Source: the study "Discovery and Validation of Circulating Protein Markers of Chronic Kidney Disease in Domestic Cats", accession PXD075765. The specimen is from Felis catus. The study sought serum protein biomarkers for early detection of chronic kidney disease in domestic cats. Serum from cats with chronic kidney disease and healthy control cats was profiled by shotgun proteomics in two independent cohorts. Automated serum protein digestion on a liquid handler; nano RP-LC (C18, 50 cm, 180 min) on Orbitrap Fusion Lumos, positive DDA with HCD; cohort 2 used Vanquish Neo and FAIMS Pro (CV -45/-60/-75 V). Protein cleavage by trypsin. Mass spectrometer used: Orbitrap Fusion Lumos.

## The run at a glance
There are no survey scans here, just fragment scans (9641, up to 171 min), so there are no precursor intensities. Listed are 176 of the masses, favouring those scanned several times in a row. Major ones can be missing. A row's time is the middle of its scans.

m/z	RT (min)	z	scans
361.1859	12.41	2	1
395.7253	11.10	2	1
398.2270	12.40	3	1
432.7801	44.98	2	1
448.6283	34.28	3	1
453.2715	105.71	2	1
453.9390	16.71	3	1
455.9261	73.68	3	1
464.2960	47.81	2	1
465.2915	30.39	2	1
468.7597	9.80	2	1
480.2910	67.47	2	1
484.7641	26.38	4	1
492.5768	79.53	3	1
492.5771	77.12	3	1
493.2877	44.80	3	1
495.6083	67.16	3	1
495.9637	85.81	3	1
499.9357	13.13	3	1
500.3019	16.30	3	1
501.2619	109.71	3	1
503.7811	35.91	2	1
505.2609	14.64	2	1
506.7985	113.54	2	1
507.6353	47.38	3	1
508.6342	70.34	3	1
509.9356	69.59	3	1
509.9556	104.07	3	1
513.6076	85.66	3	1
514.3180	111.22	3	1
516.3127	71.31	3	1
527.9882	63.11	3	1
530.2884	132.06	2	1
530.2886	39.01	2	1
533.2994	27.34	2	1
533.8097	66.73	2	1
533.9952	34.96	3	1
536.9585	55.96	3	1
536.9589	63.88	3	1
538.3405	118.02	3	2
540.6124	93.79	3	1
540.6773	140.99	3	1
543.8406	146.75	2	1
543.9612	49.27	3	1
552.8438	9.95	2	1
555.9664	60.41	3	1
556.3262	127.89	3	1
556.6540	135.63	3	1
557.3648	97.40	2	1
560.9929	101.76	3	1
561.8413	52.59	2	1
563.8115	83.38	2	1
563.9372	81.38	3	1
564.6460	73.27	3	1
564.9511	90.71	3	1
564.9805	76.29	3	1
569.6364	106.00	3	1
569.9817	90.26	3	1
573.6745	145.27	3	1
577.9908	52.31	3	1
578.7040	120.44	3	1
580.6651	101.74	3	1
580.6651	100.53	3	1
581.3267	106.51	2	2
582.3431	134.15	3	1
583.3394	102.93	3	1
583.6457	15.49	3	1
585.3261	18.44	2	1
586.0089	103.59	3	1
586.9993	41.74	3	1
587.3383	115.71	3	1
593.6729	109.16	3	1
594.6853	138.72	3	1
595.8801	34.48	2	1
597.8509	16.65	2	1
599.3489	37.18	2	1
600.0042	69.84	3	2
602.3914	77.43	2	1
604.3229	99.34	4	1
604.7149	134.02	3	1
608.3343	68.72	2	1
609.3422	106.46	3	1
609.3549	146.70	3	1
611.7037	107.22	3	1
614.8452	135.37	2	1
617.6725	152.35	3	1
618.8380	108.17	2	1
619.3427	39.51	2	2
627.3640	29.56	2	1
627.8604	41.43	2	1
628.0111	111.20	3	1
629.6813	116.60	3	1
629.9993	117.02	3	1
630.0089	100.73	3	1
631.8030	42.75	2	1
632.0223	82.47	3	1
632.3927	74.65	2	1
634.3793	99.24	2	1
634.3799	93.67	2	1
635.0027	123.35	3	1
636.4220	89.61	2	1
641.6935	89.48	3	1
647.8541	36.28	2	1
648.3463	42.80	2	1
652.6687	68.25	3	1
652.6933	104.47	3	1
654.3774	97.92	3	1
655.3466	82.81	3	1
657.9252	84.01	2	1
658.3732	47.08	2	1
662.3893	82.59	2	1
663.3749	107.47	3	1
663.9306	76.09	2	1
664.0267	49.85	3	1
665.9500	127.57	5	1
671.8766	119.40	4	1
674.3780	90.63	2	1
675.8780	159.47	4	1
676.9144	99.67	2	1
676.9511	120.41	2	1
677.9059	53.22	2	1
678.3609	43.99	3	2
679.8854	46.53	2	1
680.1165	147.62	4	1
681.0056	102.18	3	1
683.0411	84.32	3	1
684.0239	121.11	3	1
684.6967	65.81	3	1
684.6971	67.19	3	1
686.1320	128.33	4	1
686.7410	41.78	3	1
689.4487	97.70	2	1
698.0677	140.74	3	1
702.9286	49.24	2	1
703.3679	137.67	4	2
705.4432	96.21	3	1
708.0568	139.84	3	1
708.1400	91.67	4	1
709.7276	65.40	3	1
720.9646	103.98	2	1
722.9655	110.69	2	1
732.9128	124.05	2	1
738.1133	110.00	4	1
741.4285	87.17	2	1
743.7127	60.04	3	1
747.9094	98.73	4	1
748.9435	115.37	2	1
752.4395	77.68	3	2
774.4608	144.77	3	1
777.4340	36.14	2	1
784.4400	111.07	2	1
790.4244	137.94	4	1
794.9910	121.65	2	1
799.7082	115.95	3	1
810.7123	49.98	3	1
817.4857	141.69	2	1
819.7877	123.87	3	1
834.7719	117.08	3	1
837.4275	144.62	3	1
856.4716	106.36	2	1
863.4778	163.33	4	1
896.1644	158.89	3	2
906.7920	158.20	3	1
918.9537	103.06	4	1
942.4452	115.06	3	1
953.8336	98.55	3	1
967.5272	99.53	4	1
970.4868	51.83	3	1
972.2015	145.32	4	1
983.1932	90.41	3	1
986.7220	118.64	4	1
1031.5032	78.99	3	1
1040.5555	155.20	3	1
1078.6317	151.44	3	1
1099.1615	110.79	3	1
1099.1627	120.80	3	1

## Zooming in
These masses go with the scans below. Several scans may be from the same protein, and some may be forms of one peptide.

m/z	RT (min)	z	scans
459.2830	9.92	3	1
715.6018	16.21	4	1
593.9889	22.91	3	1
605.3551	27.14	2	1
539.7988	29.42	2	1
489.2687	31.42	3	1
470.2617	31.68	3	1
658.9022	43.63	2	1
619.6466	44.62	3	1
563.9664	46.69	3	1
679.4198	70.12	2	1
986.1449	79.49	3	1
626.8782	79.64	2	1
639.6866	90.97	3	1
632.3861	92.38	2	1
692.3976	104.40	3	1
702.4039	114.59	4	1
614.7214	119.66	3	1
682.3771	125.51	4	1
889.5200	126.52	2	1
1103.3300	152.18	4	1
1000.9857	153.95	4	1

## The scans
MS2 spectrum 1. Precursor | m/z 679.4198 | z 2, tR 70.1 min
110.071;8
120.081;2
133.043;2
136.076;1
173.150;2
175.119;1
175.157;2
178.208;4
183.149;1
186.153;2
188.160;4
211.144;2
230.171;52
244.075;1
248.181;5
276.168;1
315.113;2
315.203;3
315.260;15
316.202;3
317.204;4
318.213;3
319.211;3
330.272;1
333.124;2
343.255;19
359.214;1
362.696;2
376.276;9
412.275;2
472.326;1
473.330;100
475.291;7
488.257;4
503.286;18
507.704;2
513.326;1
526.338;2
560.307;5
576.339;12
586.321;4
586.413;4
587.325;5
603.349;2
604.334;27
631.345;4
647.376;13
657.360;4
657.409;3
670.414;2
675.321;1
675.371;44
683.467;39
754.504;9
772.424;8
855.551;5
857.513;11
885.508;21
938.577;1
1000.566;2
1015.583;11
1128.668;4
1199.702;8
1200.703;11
Likeliest peptide: (tmt)-LC(cam)TAPLPK(tmt)
Reliability: high, 99%
Identified fragments: 133.043 = immonium C(cam), 183.149 = int PL-CO, 211.144 = int PL, 230.171 = cleaved tag, 315.113 = int C(cam)TA-H2O, 315.260 = a1+, 333.124 = int C(cam)TA, 343.255 = b1+, 376.276 = y1+, 473.330 = y2+, 475.291 = a2+, 503.286 = b2+, 576.339 = a3+, 586.321 = b3-H2O+, 586.413 = y3+, 604.334 = b3+, 647.376 = a4+, 657.360 = b4-H2O+, 670.414 = parent-H2O++, 675.371 = b4+, 683.467 = y4+, 754.504 = y5+, 772.424 = b5+, 855.551 = y6+, 857.513 = a6+, 885.508 = b6+, 1015.583 = y7+

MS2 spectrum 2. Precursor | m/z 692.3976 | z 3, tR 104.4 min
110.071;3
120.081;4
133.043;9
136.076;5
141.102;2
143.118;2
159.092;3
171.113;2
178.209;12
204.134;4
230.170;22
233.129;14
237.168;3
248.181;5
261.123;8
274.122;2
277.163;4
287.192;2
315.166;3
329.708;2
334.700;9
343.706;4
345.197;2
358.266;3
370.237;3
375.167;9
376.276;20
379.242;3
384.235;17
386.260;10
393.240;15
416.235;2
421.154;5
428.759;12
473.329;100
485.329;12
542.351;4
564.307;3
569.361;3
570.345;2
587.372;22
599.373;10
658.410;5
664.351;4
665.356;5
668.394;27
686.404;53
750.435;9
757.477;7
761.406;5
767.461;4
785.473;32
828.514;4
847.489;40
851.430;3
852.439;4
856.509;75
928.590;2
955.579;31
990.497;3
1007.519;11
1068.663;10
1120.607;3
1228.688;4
Likeliest peptide: (tmt)-GVVGGSVAVLC(cam)PYNPK(tmt)
Reliability: high, 99%
Identified fragments: 133.043 = immonium C(cam), 136.076 = immonium Y, 143.118 = int VA-CO, 171.113 = int VA, 230.170 = cleaved tag, 233.129 = int PY-CO, 237.168 = y2++, 261.123 = int PY, 274.122 = int LC(cam), 287.192 = b1+, 315.166 = int GSVA, 358.266 = a2+, 375.167 = int PYN, 376.276 = y1+, 386.260 = b2+, 421.154 = int C(cam)PY, 473.329 = y2+, 485.329 = b3+, 542.351 = b4+, 569.361 = y3-H2O+, 570.345 = y3-NH3+, 587.372 = y3+, 599.373 = b5+, 658.410 = a6+, 668.394 = b6-H2O+, 686.404 = b6+, 750.435 = y4+, 757.477 = a7+, 767.461 = b7-H2O+, 785.473 = b7+, 828.514 = a8+, 847.489 = y5+, 856.509 = b8+, 955.579 = b9+, 990.497 = y6-NH3+, 1007.519 = y6+, 1068.663 = b10+, 1120.607 = y7+, 1228.688 = b11+

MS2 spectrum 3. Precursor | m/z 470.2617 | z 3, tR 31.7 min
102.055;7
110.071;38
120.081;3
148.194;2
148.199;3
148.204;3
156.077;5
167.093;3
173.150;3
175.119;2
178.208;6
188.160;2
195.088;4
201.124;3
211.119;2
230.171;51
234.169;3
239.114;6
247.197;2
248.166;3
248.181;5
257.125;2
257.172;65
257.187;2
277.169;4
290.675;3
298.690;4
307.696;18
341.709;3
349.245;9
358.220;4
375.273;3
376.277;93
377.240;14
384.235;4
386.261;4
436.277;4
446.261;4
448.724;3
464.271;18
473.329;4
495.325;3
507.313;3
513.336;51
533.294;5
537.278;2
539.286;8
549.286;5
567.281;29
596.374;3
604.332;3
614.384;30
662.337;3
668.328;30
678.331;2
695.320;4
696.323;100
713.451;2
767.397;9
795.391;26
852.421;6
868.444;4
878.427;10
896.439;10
Likeliest peptide: (tmt)-FSCEVTHK(tmt)
Reliability: high, 99%
Identified fragments: 102.055 = immonium E, 110.071 = immonium H, 120.081 = immonium F, 201.124 = int VT, 211.119 = int TH-CO, 230.171 = cleaved tag, 239.114 = int TH, 257.172 = y2++, 298.690 = y3-H2O++, 307.696 = y3++, 349.245 = a1+, 376.277 = y1+, 377.240 = b1+, 436.277 = a2+, 446.261 = b2-H2O+, 464.271 = b2+, 495.325 = y2-H2O+, 513.336 = y2+, 539.286 = a3+, 567.281 = b3+, 596.374 = y3-H2O+, 614.384 = y3+, 668.328 = a4+, 696.323 = b4+, 713.451 = y4+, 767.397 = a5+, 795.391 = b5+, 868.444 = a6+, 878.427 = b6-H2O+, 896.439 = b6+

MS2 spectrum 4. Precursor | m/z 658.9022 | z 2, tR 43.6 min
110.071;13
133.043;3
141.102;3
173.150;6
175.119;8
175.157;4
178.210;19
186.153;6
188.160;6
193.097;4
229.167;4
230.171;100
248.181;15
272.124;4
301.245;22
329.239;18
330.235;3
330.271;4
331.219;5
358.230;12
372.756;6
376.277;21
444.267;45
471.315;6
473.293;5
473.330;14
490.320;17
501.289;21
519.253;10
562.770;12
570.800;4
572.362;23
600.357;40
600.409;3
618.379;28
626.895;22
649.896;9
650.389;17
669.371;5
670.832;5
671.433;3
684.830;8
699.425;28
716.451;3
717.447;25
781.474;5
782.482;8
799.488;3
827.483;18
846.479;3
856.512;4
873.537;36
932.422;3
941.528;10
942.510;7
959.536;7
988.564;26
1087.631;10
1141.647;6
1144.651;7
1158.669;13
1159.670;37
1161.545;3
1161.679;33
Likeliest peptide: (tmt)-VDGVVQNK(tmt)
Reliability: high, 99%
Identified fragments: 230.171 = cleaved tag, 272.124 = int DGV, 301.245 = a1+, 329.239 = b1+, 376.277 = y1+, 444.267 = b2+, 473.293 = a3+, 490.320 = y2+, 501.289 = b3+, 572.362 = a4+, 600.357 = b4+, 618.379 = y3+, 649.896 = parent-H2O++, 650.389 = parent-NH3++, 671.433 = a5+, 699.425 = b5+, 717.447 = y4+, 799.488 = y5-NH3+, 827.483 = b6+, 856.512 = y6-NH3+, 873.537 = y6+, 941.528 = b7+, 988.564 = y7+

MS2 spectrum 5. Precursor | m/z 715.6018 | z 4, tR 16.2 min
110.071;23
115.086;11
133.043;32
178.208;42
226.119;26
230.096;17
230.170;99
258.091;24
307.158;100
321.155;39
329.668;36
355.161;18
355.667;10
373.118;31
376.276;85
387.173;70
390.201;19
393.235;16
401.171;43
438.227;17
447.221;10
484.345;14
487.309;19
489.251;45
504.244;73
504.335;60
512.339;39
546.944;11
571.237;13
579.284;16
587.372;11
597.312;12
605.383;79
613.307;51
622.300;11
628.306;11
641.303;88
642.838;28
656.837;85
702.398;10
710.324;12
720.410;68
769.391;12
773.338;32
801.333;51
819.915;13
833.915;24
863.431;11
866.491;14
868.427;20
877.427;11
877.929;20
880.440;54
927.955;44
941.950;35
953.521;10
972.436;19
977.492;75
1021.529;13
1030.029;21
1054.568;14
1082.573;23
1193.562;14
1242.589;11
Likeliest peptide: (tmt)-C(cam)GGHC(cam)PGK(tmt)PQESEPC(cam)DTQK(tmt)
Reliability: high, 99%
Identified fragments: 110.071 = immonium H, 133.043 = immonium C(cam), 226.119 = int PQ, 230.096 = int C(cam)P-CO, 230.170 = cleaved tag, 258.091 = int C(cam)P, 321.155 = b4++, 355.161 = int PQE, 373.118 = int PC(cam)D, 376.276 = y1+, 390.201 = b1+, 401.171 = b5++, 438.227 = b8+++, 447.221 = b2+, 487.309 = y2-NH3+, 489.251 = y6++, 504.244 = b3+, 504.335 = y2+, 512.339 = int PGK(tmt), 571.237 = int PQESE, 587.372 = y3-H2O+, 605.383 = y3+, 613.307 = a4+, 628.306 = b13+++, 641.303 = b4+, 656.837 = b8++, 702.398 = y4-H2O+, 720.410 = y4+, 769.391 = b10++, 773.338 = a5+, 801.333 = b5+, 833.915 = b11++, 866.491 = int PGK(tmt)PQE, 868.427 = b12-H2O++, 877.427 = b12++, 877.929 = b12++ iso1, 880.440 = y5+, 941.950 = b13++, 977.492 = y6+, 1030.029 = y14++, 1193.562 = y8+

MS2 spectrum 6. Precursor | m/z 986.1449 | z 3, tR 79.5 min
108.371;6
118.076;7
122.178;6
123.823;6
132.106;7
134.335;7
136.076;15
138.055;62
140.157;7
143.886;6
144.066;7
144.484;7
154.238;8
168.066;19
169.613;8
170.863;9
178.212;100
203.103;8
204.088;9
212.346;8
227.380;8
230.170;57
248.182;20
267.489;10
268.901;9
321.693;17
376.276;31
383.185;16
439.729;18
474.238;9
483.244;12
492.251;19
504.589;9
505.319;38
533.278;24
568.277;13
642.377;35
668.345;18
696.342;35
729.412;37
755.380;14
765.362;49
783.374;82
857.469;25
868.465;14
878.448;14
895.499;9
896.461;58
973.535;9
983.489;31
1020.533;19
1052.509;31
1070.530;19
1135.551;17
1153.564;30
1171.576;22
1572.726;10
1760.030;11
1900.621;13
Likeliest peptide: (tmt)-DSTYSLSSTLTM(ox)SSTEYQSHEK(tmt)
Reliability: high, 99%
Identified fragments: 136.076 = immonium Y, 230.170 = cleaved tag, 321.693 = y3++, 376.276 = y1+, 505.319 = y2+, 533.278 = b3+, 642.377 = y3+, 668.345 = a4+, 696.342 = b4+, 729.412 = y4+, 755.380 = a5+, 765.362 = b5-H2O+, 783.374 = b5+, 857.469 = y5+, 868.465 = a6+, 878.448 = b6-H2O+, 896.461 = b6+, 983.489 = b7+, 1020.533 = y6+, 1052.509 = b8-H2O+, 1070.530 = b8+, 1153.564 = b9-H2O+, 1171.576 = b9+

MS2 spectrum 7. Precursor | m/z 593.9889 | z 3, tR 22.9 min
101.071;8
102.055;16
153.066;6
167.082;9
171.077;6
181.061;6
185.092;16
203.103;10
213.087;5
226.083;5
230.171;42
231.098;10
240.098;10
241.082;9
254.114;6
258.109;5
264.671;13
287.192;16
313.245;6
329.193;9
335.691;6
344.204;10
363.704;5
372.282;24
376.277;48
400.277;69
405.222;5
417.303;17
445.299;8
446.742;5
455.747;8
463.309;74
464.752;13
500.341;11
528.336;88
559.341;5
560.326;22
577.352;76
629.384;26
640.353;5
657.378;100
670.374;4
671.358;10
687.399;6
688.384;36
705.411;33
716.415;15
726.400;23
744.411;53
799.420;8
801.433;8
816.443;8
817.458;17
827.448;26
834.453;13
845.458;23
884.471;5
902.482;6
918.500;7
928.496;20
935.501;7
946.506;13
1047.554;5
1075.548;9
Likeliest peptide: (tmt)-GIQESTTEQNSK(tmt)
Reliability: high, 99%
Identified fragments: 101.071 = immonium Q, 102.055 = immonium E, 185.092 = int TT-H2O, 203.103 = int TT, 213.087 = int TE-H2O, 230.171 = cleaved tag, 231.098 = int TE, 240.098 = int QE-H2O, 258.109 = int QE, 287.192 = b1+, 344.204 = y4-H2O++, 372.282 = a2+, 376.277 = y1+, 400.277 = b2+, 445.299 = y2-H2O+, 463.309 = y2+, 500.341 = a3+, 528.336 = b3+, 559.341 = y3-H2O+, 560.326 = y3-NH3+, 577.352 = y3+, 629.384 = a4+, 640.353 = b4-NH3+, 657.378 = b4+, 687.399 = y4-H2O+, 688.384 = y4-NH3+, 705.411 = y4+, 716.415 = a5+, 726.400 = b5-H2O+, 744.411 = b5+, 816.443 = y5-H2O+, 817.458 = a6+, 827.448 = b6-H2O+, 834.453 = y5+, 845.458 = b6+, 928.496 = b7-H2O+, 935.501 = y6+, 946.506 = b7+, 1047.554 = a8+, 1075.548 = b8+

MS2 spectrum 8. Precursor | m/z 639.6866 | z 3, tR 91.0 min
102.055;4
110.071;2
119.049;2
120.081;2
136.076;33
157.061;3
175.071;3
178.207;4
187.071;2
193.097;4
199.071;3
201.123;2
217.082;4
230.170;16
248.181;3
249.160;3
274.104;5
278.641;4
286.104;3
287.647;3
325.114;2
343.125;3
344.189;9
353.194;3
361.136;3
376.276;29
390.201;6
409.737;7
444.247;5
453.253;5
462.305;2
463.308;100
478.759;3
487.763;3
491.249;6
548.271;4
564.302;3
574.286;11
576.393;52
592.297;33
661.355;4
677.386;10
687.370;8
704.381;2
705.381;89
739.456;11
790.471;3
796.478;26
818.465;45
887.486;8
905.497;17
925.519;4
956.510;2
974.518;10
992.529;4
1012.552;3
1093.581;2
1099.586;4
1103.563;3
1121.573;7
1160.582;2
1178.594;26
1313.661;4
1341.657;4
Likeliest peptide: (tmt)-C(cam)TTLISSEGYISK(tmt)
Reliability: high, 99%
Identified fragments: 102.055 = immonium E, 136.076 = immonium Y, 157.061 = int SS-H2O, 175.071 = int SS, 187.071 = int EG, 199.071 = int SE-H2O, 201.123 = int IS, 217.082 = int SE, 230.170 = cleaved tag, 274.104 = int SEG, 361.136 = int SSEG, 376.276 = y1+, 390.201 = b1+, 463.308 = y2+, 491.249 = b2+, 564.302 = a3+, 574.286 = b3-H2O+, 576.393 = y3+, 592.297 = b3+, 677.386 = a4+, 687.370 = b4-H2O+, 705.381 = b4+, 739.456 = y4+, 790.471 = a5+, 796.478 = y5+, 818.465 = b5+, 887.486 = b6-H2O+, 905.497 = b6+, 925.519 = y6+, 974.518 = b7-H2O+, 992.529 = b7+, 1012.552 = y7+, 1093.581 = a8+, 1099.586 = y8+, 1103.563 = b8-H2O+, 1121.573 = b8+, 1160.582 = b9-H2O+, 1178.594 = b9+, 1313.661 = a10+, 1341.657 = b10+

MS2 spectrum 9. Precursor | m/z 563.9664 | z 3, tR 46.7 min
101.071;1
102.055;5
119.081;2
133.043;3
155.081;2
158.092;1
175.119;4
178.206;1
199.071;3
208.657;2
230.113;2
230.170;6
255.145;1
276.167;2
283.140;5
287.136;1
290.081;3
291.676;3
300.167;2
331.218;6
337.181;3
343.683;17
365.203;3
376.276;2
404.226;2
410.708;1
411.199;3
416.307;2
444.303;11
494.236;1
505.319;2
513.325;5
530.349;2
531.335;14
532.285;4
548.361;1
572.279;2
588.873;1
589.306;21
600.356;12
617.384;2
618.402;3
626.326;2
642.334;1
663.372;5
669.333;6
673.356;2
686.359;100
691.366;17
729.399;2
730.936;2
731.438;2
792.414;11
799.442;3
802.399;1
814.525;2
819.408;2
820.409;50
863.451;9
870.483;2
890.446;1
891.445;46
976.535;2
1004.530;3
Likeliest peptide: (tmt)-TISC(cam)EAIPGQQTR
Reliability: high, 99%
Identified fragments: 101.071 = immonium Q, 102.055 = immonium E, 133.043 = immonium C(cam), 155.081 = int PG, 158.092 = y1-NH3+, 175.119 = y1+, 230.113 = int QT, 230.170 = cleaved tag, 276.167 = y2+, 283.140 = int PGQ, 290.081 = int C(cam)E, 331.218 = b1+, 343.683 = y6++, 404.226 = y3+, 411.199 = int PGQQ, 416.307 = a2+, 444.303 = b2+, 513.325 = b3-H2O+, 531.335 = b3+, 532.285 = y4+, 572.279 = y5-NH3+, 589.306 = y5+, 663.372 = a4+, 669.333 = y6-NH3+, 673.356 = b4-H2O+, 686.359 = y6+, 691.366 = b4+, 792.414 = a5+, 799.442 = y7+, 802.399 = b5-H2O+, 820.409 = b5+, 863.451 = a6+, 870.483 = y8+, 891.445 = b6+, 976.535 = a7+, 1004.530 = b7+

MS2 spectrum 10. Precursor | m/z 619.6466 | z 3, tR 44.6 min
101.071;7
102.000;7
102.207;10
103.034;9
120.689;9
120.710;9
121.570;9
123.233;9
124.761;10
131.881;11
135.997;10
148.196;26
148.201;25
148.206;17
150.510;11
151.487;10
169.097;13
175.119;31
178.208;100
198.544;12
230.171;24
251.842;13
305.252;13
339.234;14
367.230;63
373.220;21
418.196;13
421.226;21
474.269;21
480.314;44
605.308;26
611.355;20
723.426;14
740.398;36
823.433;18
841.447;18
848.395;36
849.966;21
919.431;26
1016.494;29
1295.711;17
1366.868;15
Likeliest peptide: (tmt)-HLMETPANEMTPTR
Reliability: high, 99%
Identified fragments: 169.097 = int PA, 175.119 = y1+, 230.171 = cleaved tag, 339.234 = a1+, 367.230 = b1+, 373.220 = y3+, 421.226 = b5++, 474.269 = y4+, 480.314 = b2+, 605.308 = y5+, 611.355 = b3+, 740.398 = b4+, 823.433 = b5-H2O+, 841.447 = b5+, 848.395 = y7+, 919.431 = y8+, 1016.494 = y9+

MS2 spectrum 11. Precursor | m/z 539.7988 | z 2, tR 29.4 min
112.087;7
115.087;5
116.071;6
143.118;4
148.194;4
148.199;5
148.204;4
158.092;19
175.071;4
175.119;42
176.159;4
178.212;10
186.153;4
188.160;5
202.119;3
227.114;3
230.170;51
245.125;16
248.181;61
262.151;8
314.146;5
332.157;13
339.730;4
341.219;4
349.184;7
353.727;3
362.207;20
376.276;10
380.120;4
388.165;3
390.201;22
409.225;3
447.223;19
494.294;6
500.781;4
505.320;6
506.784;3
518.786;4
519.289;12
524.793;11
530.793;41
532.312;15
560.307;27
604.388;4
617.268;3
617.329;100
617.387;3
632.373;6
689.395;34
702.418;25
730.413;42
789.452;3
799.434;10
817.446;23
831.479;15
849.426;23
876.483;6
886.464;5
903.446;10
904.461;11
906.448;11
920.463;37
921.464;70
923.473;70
Likeliest peptide: (tmt)-C(cam)GLGISSR
Reliability: high, 99%
Identified fragments: 112.087 = immonium R-NH3, 158.092 = y1-NH3+, 175.071 = int SS, 175.119 = y1+, 230.170 = cleaved tag, 245.125 = y2-NH3+, 262.151 = y2+, 332.157 = y3-NH3+, 341.219 = int GLGI, 349.184 = y3+, 362.207 = a1+, 390.201 = b1+, 447.223 = b2+, 519.289 = y5+, 530.793 = parent-H2O++, 532.312 = a3+, 560.307 = b3+, 617.329 = b4+, 632.373 = y6+, 689.395 = y7+, 702.418 = a5+, 730.413 = b5+, 789.452 = a6+, 799.434 = b6-H2O+, 817.446 = b6+, 886.464 = b7-H2O+

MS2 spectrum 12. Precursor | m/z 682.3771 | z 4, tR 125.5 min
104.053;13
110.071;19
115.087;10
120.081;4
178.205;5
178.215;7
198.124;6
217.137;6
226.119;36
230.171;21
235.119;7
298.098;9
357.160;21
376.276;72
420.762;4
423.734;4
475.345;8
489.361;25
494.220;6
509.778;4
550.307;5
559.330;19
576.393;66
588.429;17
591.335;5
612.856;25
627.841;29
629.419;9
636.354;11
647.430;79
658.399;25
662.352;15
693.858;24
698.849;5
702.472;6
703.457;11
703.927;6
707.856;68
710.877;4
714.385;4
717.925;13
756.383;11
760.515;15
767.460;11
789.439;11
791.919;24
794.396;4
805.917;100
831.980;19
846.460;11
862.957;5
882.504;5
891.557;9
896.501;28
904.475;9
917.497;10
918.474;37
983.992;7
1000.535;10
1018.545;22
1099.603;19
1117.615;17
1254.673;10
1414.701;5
Likeliest peptide: (tmt)-SLEVMGATVHC(cam)PVPQMIASLK(tmt)
Reliability: high, 99%
Identified fragments: 104.053 = immonium M, 110.071 = immonium H, 198.124 = int PQ-CO, 226.119 = int PQ, 230.171 = cleaved tag, 298.098 = int HC(cam), 357.160 = int C(cam)PV, 376.276 = y1+, 489.361 = y2+, 494.220 = int VHC(cam)P, 559.330 = b3+, 576.393 = y3+, 627.841 = b10++, 629.419 = y4-H2O+, 647.430 = y4+, 658.399 = b4+, 698.849 = b11-H2O++, 707.856 = b11++, 756.383 = b12++, 760.515 = y5+, 789.439 = b5+, 805.917 = b13++, 846.460 = b6+, 891.557 = y6+, 896.501 = y14-H2O++, 917.497 = b7+, 918.474 = b15++, 983.992 = b16++, 1000.535 = b8-H2O+, 1018.545 = b8+, 1099.603 = b9-H2O+, 1117.615 = b9+, 1254.673 = b10+, 1414.701 = b11+

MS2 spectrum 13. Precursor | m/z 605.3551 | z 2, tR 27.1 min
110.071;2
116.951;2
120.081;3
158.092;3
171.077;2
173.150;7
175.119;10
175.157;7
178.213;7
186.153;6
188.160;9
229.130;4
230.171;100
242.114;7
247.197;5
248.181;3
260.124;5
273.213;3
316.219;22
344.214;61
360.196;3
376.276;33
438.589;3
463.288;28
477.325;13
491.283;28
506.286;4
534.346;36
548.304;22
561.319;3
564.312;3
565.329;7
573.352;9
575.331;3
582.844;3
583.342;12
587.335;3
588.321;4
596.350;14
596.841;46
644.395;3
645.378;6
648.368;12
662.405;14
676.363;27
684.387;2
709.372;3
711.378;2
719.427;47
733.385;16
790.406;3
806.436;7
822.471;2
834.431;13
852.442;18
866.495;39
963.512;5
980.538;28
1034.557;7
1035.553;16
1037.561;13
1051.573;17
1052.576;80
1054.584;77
Likeliest peptide: (tmt)-NFGQGTK(tmt)
Reliability: high, 99%
Identified fragments: 120.081 = immonium F, 230.171 = cleaved tag, 316.219 = a1+, 344.214 = b1+, 376.276 = y1+, 463.288 = a2+, 477.325 = y2+, 491.283 = b2+, 534.346 = y3+, 548.304 = b3+, 596.350 = parent-H2O++, 596.841 = parent-NH3++, 644.395 = y4-H2O+, 645.378 = y4-NH3+, 648.368 = a4+, 662.405 = y4+, 676.363 = b4+, 719.427 = y5+, 733.385 = b5+, 806.436 = a6+, 834.431 = b6+, 866.495 = y6+

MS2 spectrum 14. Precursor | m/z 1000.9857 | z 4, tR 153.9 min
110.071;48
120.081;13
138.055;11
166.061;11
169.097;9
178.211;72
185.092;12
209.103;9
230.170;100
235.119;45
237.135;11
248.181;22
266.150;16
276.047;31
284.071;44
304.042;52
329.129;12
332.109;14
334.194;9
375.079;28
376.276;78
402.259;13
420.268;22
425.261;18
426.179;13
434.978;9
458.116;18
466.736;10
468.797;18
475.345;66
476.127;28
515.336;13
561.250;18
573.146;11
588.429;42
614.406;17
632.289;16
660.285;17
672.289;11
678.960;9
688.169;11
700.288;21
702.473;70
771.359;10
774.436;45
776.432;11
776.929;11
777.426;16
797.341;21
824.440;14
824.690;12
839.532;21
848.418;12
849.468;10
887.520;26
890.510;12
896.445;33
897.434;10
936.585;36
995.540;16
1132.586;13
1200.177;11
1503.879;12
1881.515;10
Likeliest peptide: no reliable match

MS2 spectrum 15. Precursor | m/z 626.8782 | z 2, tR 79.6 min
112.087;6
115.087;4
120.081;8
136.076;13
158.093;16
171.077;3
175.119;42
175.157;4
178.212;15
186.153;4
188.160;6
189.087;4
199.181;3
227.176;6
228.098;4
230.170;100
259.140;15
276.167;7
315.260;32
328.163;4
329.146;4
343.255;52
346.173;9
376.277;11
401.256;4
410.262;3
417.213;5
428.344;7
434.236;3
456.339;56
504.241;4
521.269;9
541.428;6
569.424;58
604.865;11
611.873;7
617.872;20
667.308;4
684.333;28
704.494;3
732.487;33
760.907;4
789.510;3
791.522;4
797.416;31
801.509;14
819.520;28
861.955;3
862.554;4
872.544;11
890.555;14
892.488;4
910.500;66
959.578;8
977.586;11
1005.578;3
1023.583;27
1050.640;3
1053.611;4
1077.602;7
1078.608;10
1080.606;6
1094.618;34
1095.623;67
Likeliest peptide: (tmt)-LLIYSASTR
Reliability: high, 99%
Identified fragments: 112.087 = immonium R-NH3, 136.076 = immonium Y, 158.093 = y1-NH3+, 171.077 = int ST-H2O, 175.119 = y1+, 189.087 = int ST, 199.181 = int LI-CO, 227.176 = int LI, 230.170 = cleaved tag, 259.140 = y2-NH3+, 276.167 = y2+, 315.260 = a1+, 343.255 = b1+, 346.173 = y3-NH3+, 417.213 = y4-NH3+, 428.344 = a2+, 434.236 = y4+, 456.339 = b2+, 504.241 = y5-NH3+, 521.269 = y5+, 541.428 = a3+, 569.424 = b3+, 617.872 = parent-H2O++, 667.308 = y6-NH3+, 684.333 = y6+, 704.494 = a4+, 732.487 = b4+, 791.522 = a5+, 797.416 = y7+, 801.509 = b5-H2O+, 819.520 = b5+, 872.544 = b6-H2O+, 890.555 = b6+, 892.488 = y8-H2O+, 910.500 = y8+, 959.578 = b7-H2O+, 977.586 = b7+

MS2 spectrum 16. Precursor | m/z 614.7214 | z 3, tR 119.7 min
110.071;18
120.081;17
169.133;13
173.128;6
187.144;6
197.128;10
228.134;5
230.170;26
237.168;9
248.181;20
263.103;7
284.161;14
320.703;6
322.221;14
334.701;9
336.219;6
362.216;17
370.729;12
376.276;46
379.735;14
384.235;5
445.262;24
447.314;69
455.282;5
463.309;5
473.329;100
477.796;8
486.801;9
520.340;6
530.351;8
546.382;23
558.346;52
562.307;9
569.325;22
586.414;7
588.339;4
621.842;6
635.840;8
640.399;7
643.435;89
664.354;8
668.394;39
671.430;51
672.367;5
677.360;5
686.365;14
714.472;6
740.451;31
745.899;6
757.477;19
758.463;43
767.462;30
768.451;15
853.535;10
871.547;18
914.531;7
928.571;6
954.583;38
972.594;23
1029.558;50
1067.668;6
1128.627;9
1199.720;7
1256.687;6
Likeliest peptide: (tmt)-SQIISLTLNPVAK(tmt)
Reliability: high, 99%
Identified fragments: 169.133 = int PV-CO, 197.128 = int PV, 228.134 = int LN, 230.170 = cleaved tag, 322.221 = y4++, 370.729 = y5-NH3++, 376.276 = y1+, 445.262 = b2+, 447.314 = y2+, 477.796 = y7-NH3++, 530.351 = a3+, 546.382 = y3+, 558.346 = b3+, 643.435 = y4+, 671.430 = b4+, 740.451 = b5-H2O+, 757.477 = y5+, 758.463 = b5+, 853.535 = b6-H2O+, 871.547 = b6+, 954.583 = b7-H2O+, 972.594 = b7+, 1067.668 = b8-H2O+, 1199.720 = b9+

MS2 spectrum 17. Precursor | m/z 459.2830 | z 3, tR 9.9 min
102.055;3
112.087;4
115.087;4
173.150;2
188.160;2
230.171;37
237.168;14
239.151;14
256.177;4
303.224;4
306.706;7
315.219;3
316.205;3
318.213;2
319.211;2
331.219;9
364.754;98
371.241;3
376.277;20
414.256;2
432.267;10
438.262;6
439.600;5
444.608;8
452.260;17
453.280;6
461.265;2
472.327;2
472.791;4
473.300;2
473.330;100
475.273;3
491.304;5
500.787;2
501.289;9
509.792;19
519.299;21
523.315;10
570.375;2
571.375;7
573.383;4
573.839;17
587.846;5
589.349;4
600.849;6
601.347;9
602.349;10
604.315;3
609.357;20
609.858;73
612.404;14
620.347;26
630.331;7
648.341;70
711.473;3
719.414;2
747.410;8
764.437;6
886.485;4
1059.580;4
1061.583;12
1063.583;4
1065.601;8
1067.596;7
Likeliest peptide: (tmt)-TTSEVRPK(tmt)
Reliability: high, 99%
Identified fragments: 102.055 = immonium E, 112.087 = immonium R-NH3, 230.171 = cleaved tag, 237.168 = y2++, 256.177 = int VR, 303.224 = a1+, 306.706 = y3-NH3++, 315.219 = y3++, 331.219 = b1+, 364.754 = y4++, 376.277 = y1+, 414.256 = b2-H2O+, 432.267 = b2+, 452.260 = b6++, 453.280 = parent-H2O+++, 472.791 = y6++, 473.330 = y2+, 491.304 = a3+, 500.787 = b7++, 501.289 = b3-H2O+, 519.299 = b3+, 523.315 = y7++, 612.404 = y3-NH3+, 620.347 = a4+, 630.331 = b4-H2O+, 648.341 = b4+, 711.473 = y4-NH3+, 719.414 = a5+, 747.410 = b5+, 886.485 = b6-NH3+

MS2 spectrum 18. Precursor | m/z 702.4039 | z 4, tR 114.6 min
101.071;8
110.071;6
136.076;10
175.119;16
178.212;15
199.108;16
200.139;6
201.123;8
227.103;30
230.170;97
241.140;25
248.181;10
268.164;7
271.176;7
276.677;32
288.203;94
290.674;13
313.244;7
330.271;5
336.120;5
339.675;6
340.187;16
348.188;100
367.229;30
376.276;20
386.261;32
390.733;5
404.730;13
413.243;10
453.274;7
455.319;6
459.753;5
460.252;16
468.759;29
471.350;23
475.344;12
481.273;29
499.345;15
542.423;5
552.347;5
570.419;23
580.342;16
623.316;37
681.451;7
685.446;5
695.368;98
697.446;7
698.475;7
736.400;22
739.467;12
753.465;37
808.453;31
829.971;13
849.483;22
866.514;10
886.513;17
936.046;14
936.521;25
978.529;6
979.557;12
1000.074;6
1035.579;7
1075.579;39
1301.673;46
Likeliest peptide: (tmt)-HNVDLQVLK(tmt)PEPELLYGDLR
Reliability: high, 99%
Identified fragments: 101.071 = immonium Q, 110.071 = immonium H, 136.076 = immonium Y, 175.119 = y1+, 199.108 = int PE-CO, 227.103 = int PE, 230.170 = cleaved tag, 241.140 = b2++, 271.176 = y2-NH3+, 288.203 = y2+, 290.674 = b3++, 336.120 = int YGD, 339.675 = b4-NH3++, 340.187 = int PEL, 348.188 = b4++, 367.229 = b1+, 404.730 = b5++, 453.274 = a2+, 455.319 = int K(tmt)P, 459.753 = b6-H2O++, 460.252 = y4+, 468.759 = b6++, 471.350 = int LK(tmt), 481.273 = b2+, 552.347 = a3+, 570.419 = int VLK(tmt), 580.342 = b3+, 623.316 = y5+, 695.368 = b4+, 697.446 = int LK(tmt)PE, 698.475 = int QVLK(tmt), 736.400 = y6+, 753.465 = b9++, 808.453 = b5+, 829.971 = y12++, 849.483 = y7+, 866.514 = b11++, 886.513 = y13++, 936.046 = y14++, 978.529 = y8+, 979.557 = b13++, 1000.074 = y15++, 1035.579 = b7+, 1075.579 = y9+, 1301.673 = y11+

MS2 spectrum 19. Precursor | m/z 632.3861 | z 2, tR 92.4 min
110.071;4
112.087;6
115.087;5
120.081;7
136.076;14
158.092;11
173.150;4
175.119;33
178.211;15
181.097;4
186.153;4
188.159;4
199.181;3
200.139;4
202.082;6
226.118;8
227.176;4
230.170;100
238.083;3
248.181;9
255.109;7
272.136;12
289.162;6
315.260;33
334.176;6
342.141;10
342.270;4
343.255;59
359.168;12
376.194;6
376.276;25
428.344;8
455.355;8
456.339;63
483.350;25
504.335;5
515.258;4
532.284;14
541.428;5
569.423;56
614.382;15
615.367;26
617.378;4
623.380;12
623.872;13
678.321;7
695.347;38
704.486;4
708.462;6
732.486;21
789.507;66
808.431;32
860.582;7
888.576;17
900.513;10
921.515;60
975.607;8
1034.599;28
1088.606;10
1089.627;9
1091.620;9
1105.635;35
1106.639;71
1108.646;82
Likeliest peptide: (tmt)-LLIYGVSNR
Reliability: high, 99%
Identified fragments: 112.087 = immonium R-NH3, 136.076 = immonium Y, 158.092 = y1-NH3+, 175.119 = y1+, 199.181 = int LI-CO, 202.082 = int SN, 227.176 = int LI, 230.170 = cleaved tag, 272.136 = y2-NH3+, 289.162 = y2+, 315.260 = a1+, 334.176 = int IYG, 343.255 = b1+, 359.168 = y3-NH3+, 376.194 = y3+, 428.344 = a2+, 456.339 = b2+, 515.258 = y5-NH3+, 532.284 = y5+, 541.428 = a3+, 569.423 = b3+, 623.380 = parent-H2O++, 623.872 = parent-NH3++, 678.321 = y6-NH3+, 695.347 = y6+, 704.486 = a4+, 732.486 = b4+, 789.507 = b5+, 808.431 = y7+, 860.582 = a6+, 888.576 = b6+, 921.515 = y8+, 975.607 = b7+

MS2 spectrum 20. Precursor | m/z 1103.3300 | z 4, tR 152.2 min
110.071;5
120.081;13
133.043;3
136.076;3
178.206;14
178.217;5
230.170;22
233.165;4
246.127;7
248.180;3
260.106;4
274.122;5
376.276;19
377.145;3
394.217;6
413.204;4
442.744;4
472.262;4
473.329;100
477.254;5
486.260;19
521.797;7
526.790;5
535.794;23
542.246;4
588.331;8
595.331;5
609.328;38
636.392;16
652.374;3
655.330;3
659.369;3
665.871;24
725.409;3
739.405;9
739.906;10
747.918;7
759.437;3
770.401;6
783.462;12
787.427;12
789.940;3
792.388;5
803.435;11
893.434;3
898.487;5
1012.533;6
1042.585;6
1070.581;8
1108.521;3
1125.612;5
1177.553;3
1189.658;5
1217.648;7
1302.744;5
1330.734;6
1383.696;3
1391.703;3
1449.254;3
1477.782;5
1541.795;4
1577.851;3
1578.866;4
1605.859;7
Likeliest peptide: (tmt)-RSDAQPSVFLFQPSLDELHTGSASIVC(cam)ILNDFYPK(tmt)
Reliability: high, 99%
Identified fragments: 110.071 = immonium H, 120.081 = immonium F, 133.043 = immonium C(cam), 136.076 = immonium Y, 230.170 = cleaved tag, 246.127 = int C(cam)I-CO, 260.106 = int VC(cam), 274.122 = int C(cam)I, 376.276 = y1+, 377.145 = int NDF, 394.217 = b5++, 413.204 = int PSLD, 442.744 = b6++, 473.329 = y2+, 477.254 = b7-H2O++, 486.260 = b7++, 526.790 = b8-H2O++, 535.794 = b8++, 542.246 = int PSLDE, 588.331 = b3+, 609.328 = b9++, 636.392 = y3+, 655.330 = int PSLDEL, 659.369 = b4+, 665.871 = b10++, 739.405 = b11++, 739.906 = b11++ iso1, 759.437 = a5+, 770.401 = b5-NH3+, 783.462 = y4+, 787.427 = b5+, 803.435 = b12++, 898.487 = y5+, 1012.533 = y6+, 1042.585 = a8+, 1070.581 = b8+, 1125.612 = y7+, 1189.658 = a9+, 1217.648 = b9+, 1302.744 = a10+, 1330.734 = b10+, 1391.703 = b24-H2O++, 1605.859 = b12+

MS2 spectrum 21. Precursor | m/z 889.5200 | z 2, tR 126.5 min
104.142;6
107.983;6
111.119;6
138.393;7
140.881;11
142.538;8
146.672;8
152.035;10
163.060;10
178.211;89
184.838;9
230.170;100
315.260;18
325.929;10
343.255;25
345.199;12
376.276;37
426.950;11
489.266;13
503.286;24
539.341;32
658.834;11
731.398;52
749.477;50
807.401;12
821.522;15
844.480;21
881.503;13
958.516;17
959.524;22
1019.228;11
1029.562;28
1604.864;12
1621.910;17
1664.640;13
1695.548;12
Likeliest peptide: (tmt)-IC(cam)LDLNAPLYK(tmt)
Reliability: high, 99%
Identified fragments: 230.170 = cleaved tag, 315.260 = a1+, 343.255 = b1+, 376.276 = y1+, 503.286 = b2+, 539.341 = y2+, 731.398 = b4+, 749.477 = y4+, 844.480 = b5+, 958.516 = b6+, 1029.562 = b7+

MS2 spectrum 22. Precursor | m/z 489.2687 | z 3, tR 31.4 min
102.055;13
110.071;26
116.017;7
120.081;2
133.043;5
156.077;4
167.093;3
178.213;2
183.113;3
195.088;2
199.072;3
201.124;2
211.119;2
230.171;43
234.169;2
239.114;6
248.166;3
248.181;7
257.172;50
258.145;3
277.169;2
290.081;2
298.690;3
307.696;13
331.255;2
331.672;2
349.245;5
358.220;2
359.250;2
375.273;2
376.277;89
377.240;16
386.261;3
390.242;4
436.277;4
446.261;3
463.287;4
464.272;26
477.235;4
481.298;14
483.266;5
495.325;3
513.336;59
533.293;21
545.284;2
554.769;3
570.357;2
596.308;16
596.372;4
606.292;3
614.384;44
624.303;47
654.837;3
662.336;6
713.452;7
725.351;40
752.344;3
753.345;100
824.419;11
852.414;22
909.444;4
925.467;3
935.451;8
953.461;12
Relative to scan 3, this peptide measures about 57.02 Da heavier. Shared peaks include scan 3's b1+, b2+, y1+, y2+, y2++, y3+, y3++ and y4+. Moved by the same mass: that scan's b3+ to 624.303, b4+ to 753.345, b5+ to 852.414, b6+ to 953.461.
Likeliest peptide: (tmt)-FSC(cam)EVTHK(tmt)
Reliability: high, 99%
Identified fragments: 102.055 = immonium E, 110.071 = immonium H, 120.081 = immonium F, 133.043 = immonium C(cam), 183.113 = int VT-H2O, 201.124 = int VT, 211.119 = int TH-CO, 230.171 = cleaved tag, 239.114 = int TH, 257.172 = y2++, 290.081 = int C(cam)E, 298.690 = y3-H2O++, 307.696 = y3++, 349.245 = a1+, 359.250 = y1-NH3+, 376.277 = y1+, 377.240 = b1+, 436.277 = a2+, 446.261 = b2-H2O+, 464.272 = b2+, 483.266 = parent-H2O+++, 495.325 = y2-H2O+, 513.336 = y2+, 545.284 = y7++, 596.308 = a3+, 596.372 = y3-H2O+, 606.292 = b3-H2O+, 614.384 = y3+, 624.303 = b3+, 713.452 = y4+, 725.351 = a4+, 753.345 = b4+, 824.419 = a5+, 852.414 = b5+, 925.467 = a6+, 935.451 = b6-H2O+, 953.461 = b6+

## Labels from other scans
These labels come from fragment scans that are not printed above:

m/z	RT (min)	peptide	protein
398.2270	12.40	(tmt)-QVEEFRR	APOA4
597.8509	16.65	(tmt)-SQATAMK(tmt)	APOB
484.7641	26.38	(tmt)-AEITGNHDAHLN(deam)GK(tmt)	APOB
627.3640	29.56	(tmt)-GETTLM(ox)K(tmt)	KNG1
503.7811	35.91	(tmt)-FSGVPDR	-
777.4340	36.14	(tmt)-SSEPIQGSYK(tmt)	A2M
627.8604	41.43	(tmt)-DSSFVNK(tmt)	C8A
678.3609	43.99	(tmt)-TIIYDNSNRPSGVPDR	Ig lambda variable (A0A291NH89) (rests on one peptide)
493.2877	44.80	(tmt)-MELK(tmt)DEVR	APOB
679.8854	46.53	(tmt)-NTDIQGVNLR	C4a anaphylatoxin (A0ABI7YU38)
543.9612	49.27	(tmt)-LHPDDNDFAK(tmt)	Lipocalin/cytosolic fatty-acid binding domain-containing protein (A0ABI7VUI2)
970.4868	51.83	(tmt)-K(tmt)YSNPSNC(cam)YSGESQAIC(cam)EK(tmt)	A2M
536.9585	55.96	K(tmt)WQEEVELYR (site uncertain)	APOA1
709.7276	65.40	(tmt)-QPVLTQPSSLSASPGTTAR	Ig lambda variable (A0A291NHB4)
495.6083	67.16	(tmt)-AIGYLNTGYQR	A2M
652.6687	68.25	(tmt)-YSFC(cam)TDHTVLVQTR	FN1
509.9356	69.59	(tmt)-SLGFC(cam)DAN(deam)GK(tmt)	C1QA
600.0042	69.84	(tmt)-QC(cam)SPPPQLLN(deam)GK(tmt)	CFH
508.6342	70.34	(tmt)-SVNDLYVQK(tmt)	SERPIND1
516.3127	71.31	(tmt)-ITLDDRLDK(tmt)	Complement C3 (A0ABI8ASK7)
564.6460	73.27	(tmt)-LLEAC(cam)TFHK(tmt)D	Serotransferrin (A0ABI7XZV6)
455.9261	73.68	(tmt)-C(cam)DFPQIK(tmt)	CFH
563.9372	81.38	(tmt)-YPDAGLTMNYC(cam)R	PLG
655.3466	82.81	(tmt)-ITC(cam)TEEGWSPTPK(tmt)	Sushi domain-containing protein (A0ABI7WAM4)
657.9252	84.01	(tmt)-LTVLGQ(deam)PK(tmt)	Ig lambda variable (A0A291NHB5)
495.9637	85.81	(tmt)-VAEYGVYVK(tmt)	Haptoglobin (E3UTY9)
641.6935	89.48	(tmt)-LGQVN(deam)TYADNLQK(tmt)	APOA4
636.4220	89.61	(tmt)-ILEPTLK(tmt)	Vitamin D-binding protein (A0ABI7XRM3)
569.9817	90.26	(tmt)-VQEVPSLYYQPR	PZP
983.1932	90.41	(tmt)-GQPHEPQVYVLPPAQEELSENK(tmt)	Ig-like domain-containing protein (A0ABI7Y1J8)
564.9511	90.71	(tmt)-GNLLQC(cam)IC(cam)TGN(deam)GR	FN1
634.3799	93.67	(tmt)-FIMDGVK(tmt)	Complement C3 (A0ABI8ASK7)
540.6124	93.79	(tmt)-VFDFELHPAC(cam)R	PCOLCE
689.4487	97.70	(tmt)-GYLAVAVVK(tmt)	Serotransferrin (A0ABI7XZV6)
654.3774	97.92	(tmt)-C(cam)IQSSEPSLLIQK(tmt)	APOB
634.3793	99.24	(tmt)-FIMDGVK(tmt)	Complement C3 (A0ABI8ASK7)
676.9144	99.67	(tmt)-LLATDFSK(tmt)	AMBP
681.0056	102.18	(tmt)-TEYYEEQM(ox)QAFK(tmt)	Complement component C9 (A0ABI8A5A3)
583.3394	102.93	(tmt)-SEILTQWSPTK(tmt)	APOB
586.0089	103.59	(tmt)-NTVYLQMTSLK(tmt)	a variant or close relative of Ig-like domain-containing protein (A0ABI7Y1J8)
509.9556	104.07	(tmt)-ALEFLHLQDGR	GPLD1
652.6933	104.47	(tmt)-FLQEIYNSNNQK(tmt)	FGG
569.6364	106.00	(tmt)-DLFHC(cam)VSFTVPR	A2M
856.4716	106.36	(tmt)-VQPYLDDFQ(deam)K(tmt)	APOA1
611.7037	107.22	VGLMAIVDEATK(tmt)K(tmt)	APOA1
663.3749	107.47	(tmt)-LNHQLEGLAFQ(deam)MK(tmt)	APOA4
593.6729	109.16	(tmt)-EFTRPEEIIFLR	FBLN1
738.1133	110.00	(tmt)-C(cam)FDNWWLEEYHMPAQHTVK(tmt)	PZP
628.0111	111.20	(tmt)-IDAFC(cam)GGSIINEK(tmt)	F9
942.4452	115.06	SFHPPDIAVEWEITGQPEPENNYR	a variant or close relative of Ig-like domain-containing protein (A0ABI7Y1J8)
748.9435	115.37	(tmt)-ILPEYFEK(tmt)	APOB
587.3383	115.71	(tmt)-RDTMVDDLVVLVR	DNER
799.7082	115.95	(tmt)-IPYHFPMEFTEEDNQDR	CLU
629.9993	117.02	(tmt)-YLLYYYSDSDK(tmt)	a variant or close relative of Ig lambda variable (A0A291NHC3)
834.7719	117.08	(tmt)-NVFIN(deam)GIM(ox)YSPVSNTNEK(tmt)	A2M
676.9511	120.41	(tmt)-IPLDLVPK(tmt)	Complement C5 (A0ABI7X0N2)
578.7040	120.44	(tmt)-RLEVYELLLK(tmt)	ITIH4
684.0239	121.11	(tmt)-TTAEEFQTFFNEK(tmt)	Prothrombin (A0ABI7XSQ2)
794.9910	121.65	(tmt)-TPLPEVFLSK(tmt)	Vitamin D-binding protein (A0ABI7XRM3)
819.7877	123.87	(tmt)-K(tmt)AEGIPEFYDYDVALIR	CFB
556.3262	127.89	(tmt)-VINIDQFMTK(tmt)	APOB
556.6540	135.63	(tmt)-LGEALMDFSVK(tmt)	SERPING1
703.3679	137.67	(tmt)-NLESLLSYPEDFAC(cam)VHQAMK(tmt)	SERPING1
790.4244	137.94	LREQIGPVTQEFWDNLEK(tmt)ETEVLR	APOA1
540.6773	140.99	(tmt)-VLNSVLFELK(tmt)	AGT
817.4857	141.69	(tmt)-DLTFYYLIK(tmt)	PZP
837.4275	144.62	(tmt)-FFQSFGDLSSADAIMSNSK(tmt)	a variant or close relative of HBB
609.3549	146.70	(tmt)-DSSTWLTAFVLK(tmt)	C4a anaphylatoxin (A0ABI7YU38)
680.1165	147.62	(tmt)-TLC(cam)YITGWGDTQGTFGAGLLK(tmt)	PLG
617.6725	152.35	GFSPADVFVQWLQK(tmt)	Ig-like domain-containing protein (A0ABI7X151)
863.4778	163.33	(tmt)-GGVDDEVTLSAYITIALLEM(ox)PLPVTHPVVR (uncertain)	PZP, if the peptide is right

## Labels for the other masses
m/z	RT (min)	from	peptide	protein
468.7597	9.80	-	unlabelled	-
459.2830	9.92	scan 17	(tmt)-TTSEVRPK(tmt)	Multifunctional fusion protein (A0ABI7X6W9)
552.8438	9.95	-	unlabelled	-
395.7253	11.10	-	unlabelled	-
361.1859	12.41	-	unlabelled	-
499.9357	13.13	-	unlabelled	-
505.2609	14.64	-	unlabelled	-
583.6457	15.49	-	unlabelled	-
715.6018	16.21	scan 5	(tmt)-C(cam)GGHC(cam)PGK(tmt)PQESEPC(cam)DTQK(tmt)	CFP
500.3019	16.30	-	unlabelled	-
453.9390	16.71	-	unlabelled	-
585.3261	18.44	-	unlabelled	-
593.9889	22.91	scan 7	(tmt)-GIQESTTEQNSK(tmt)	Ig kappa chain (A0A291NH08)
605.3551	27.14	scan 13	(tmt)-NFGQGTK(tmt)	Ig kappa chain (A0A291NH08)
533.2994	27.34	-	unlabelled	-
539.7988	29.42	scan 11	(tmt)-C(cam)GLGISSR	PIGR
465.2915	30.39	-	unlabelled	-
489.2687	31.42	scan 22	(tmt)-FSC(cam)EVTHK(tmt)	Ig kappa chain (A0A291NH08)
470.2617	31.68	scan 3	(tmt)-FSCEVTHK(tmt)	Ig kappa chain (A0A291NH08)
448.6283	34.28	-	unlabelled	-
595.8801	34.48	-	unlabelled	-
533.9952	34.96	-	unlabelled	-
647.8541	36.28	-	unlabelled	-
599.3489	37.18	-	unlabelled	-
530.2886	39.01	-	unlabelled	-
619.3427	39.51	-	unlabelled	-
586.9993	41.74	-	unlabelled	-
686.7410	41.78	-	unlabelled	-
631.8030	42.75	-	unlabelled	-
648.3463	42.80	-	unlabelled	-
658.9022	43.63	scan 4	(tmt)-VDGVVQNK(tmt)	Ig kappa chain (A0A291NH08)
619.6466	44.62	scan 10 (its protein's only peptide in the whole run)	(tmt)-HLMETPANEMTPTR	LAP3 (rests on one peptide)
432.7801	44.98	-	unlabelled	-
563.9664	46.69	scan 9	(tmt)-TISC(cam)EAIPGQQTR	CFP
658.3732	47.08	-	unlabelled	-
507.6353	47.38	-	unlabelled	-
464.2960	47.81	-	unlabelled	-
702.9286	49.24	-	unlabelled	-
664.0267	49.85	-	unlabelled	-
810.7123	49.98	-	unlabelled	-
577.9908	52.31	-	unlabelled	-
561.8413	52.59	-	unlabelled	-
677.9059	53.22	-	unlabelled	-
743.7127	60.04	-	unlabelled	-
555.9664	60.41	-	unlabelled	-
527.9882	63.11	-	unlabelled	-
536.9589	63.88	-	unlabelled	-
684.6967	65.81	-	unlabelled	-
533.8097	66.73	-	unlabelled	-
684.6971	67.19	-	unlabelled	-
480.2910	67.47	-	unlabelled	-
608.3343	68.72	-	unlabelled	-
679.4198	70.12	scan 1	(tmt)-LC(cam)TAPLPK(tmt)	CFP
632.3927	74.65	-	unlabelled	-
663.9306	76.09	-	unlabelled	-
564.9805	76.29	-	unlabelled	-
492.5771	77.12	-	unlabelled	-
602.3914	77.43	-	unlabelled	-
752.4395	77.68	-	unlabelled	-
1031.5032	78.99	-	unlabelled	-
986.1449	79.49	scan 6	(tmt)-DSTYSLSSTLTM(ox)SSTEYQSHEK(tmt)	Ig kappa chain (A0A291NH08)
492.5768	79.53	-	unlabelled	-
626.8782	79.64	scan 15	(tmt)-LLIYSASTR	a variant or close relative of Ig kappa chain (A0A291NH08)
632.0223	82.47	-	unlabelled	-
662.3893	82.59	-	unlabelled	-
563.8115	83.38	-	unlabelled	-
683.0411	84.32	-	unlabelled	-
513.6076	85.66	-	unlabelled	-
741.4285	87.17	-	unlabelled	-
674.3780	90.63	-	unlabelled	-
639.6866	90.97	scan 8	(tmt)-C(cam)TTLISSEGYISK(tmt)	PIGR
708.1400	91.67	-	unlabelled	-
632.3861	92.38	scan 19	(tmt)-LLIYGVSNR	a variant or close relative of Ig kappa chain (A0A291NH08)
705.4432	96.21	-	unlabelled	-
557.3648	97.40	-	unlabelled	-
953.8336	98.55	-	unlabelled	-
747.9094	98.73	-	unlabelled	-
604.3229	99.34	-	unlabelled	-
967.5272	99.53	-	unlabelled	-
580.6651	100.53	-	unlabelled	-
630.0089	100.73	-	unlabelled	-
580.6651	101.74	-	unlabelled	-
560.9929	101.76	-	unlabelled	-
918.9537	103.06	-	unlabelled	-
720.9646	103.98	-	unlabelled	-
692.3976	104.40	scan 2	(tmt)-GVVGGSVAVLC(cam)PYNPK(tmt)	PIGR
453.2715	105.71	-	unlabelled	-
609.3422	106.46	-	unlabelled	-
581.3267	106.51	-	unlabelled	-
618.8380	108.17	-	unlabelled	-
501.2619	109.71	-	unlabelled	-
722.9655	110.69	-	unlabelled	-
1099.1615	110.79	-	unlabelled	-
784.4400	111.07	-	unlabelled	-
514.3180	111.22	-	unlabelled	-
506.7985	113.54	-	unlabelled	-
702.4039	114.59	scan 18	(tmt)-HNVDLQVLK(tmt)PEPELLYGDLR	PIGR
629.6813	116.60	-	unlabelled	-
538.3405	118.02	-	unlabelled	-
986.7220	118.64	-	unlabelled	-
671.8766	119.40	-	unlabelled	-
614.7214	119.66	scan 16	(tmt)-SQIISLTLNPVAK(tmt)	PIGR
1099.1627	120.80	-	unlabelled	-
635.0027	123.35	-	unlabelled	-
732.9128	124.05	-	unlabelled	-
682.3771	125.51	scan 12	(tmt)-SLEVMGATVHC(cam)PVPQMIASLK(tmt)	Multifunctional fusion protein (A0ABI7X6W9)
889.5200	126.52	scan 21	(tmt)-IC(cam)LDLNAPLYK(tmt)	Multifunctional fusion protein (A0ABI7X6W9)
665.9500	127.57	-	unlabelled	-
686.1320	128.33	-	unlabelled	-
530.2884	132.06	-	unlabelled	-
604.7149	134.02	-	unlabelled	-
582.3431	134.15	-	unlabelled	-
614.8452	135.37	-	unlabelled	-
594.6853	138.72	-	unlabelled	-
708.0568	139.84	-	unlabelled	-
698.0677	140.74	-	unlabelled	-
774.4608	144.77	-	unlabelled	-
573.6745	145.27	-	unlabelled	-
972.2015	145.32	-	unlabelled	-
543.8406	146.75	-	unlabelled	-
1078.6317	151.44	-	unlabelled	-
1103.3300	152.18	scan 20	(tmt)-RSDAQPSVFLFQPSLDELHTGSASIVC(cam)ILNDFYPK(tmt)	Ig kappa chain (A0A291NH08)
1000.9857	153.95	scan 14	unlabelled	-
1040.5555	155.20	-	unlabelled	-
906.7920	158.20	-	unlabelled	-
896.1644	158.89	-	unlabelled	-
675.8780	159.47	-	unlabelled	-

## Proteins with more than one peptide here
- Scans 1, 5 and 9: 3 peptides of Complement factor properdin (CFP, A0ABI7W0Q3). These scans cover residues 171-189, 335-347 and 407-414 of its 470 residues.
- Scans 2, 8, 11, 16 and 18: 5 peptides of Polymeric immunoglobulin receptor (PIGR, A0ABI7W8F2). These scans cover residues 64-76, 110-117, 231-250, 360-375 and 523-535 of its 760 residues.
- Scans 3, 4, 6, 7, 13, 15, 19, 20 and 22: 8 peptides of Ig kappa chain (A0A291NH08) or of its close relatives.
- Scans 12, 17 and 21: 3 peptides of Multifunctional fusion protein (A0ABI7X6W9). These scans cover residues 49-56, 60-80 and 85-95 of its 127 residues.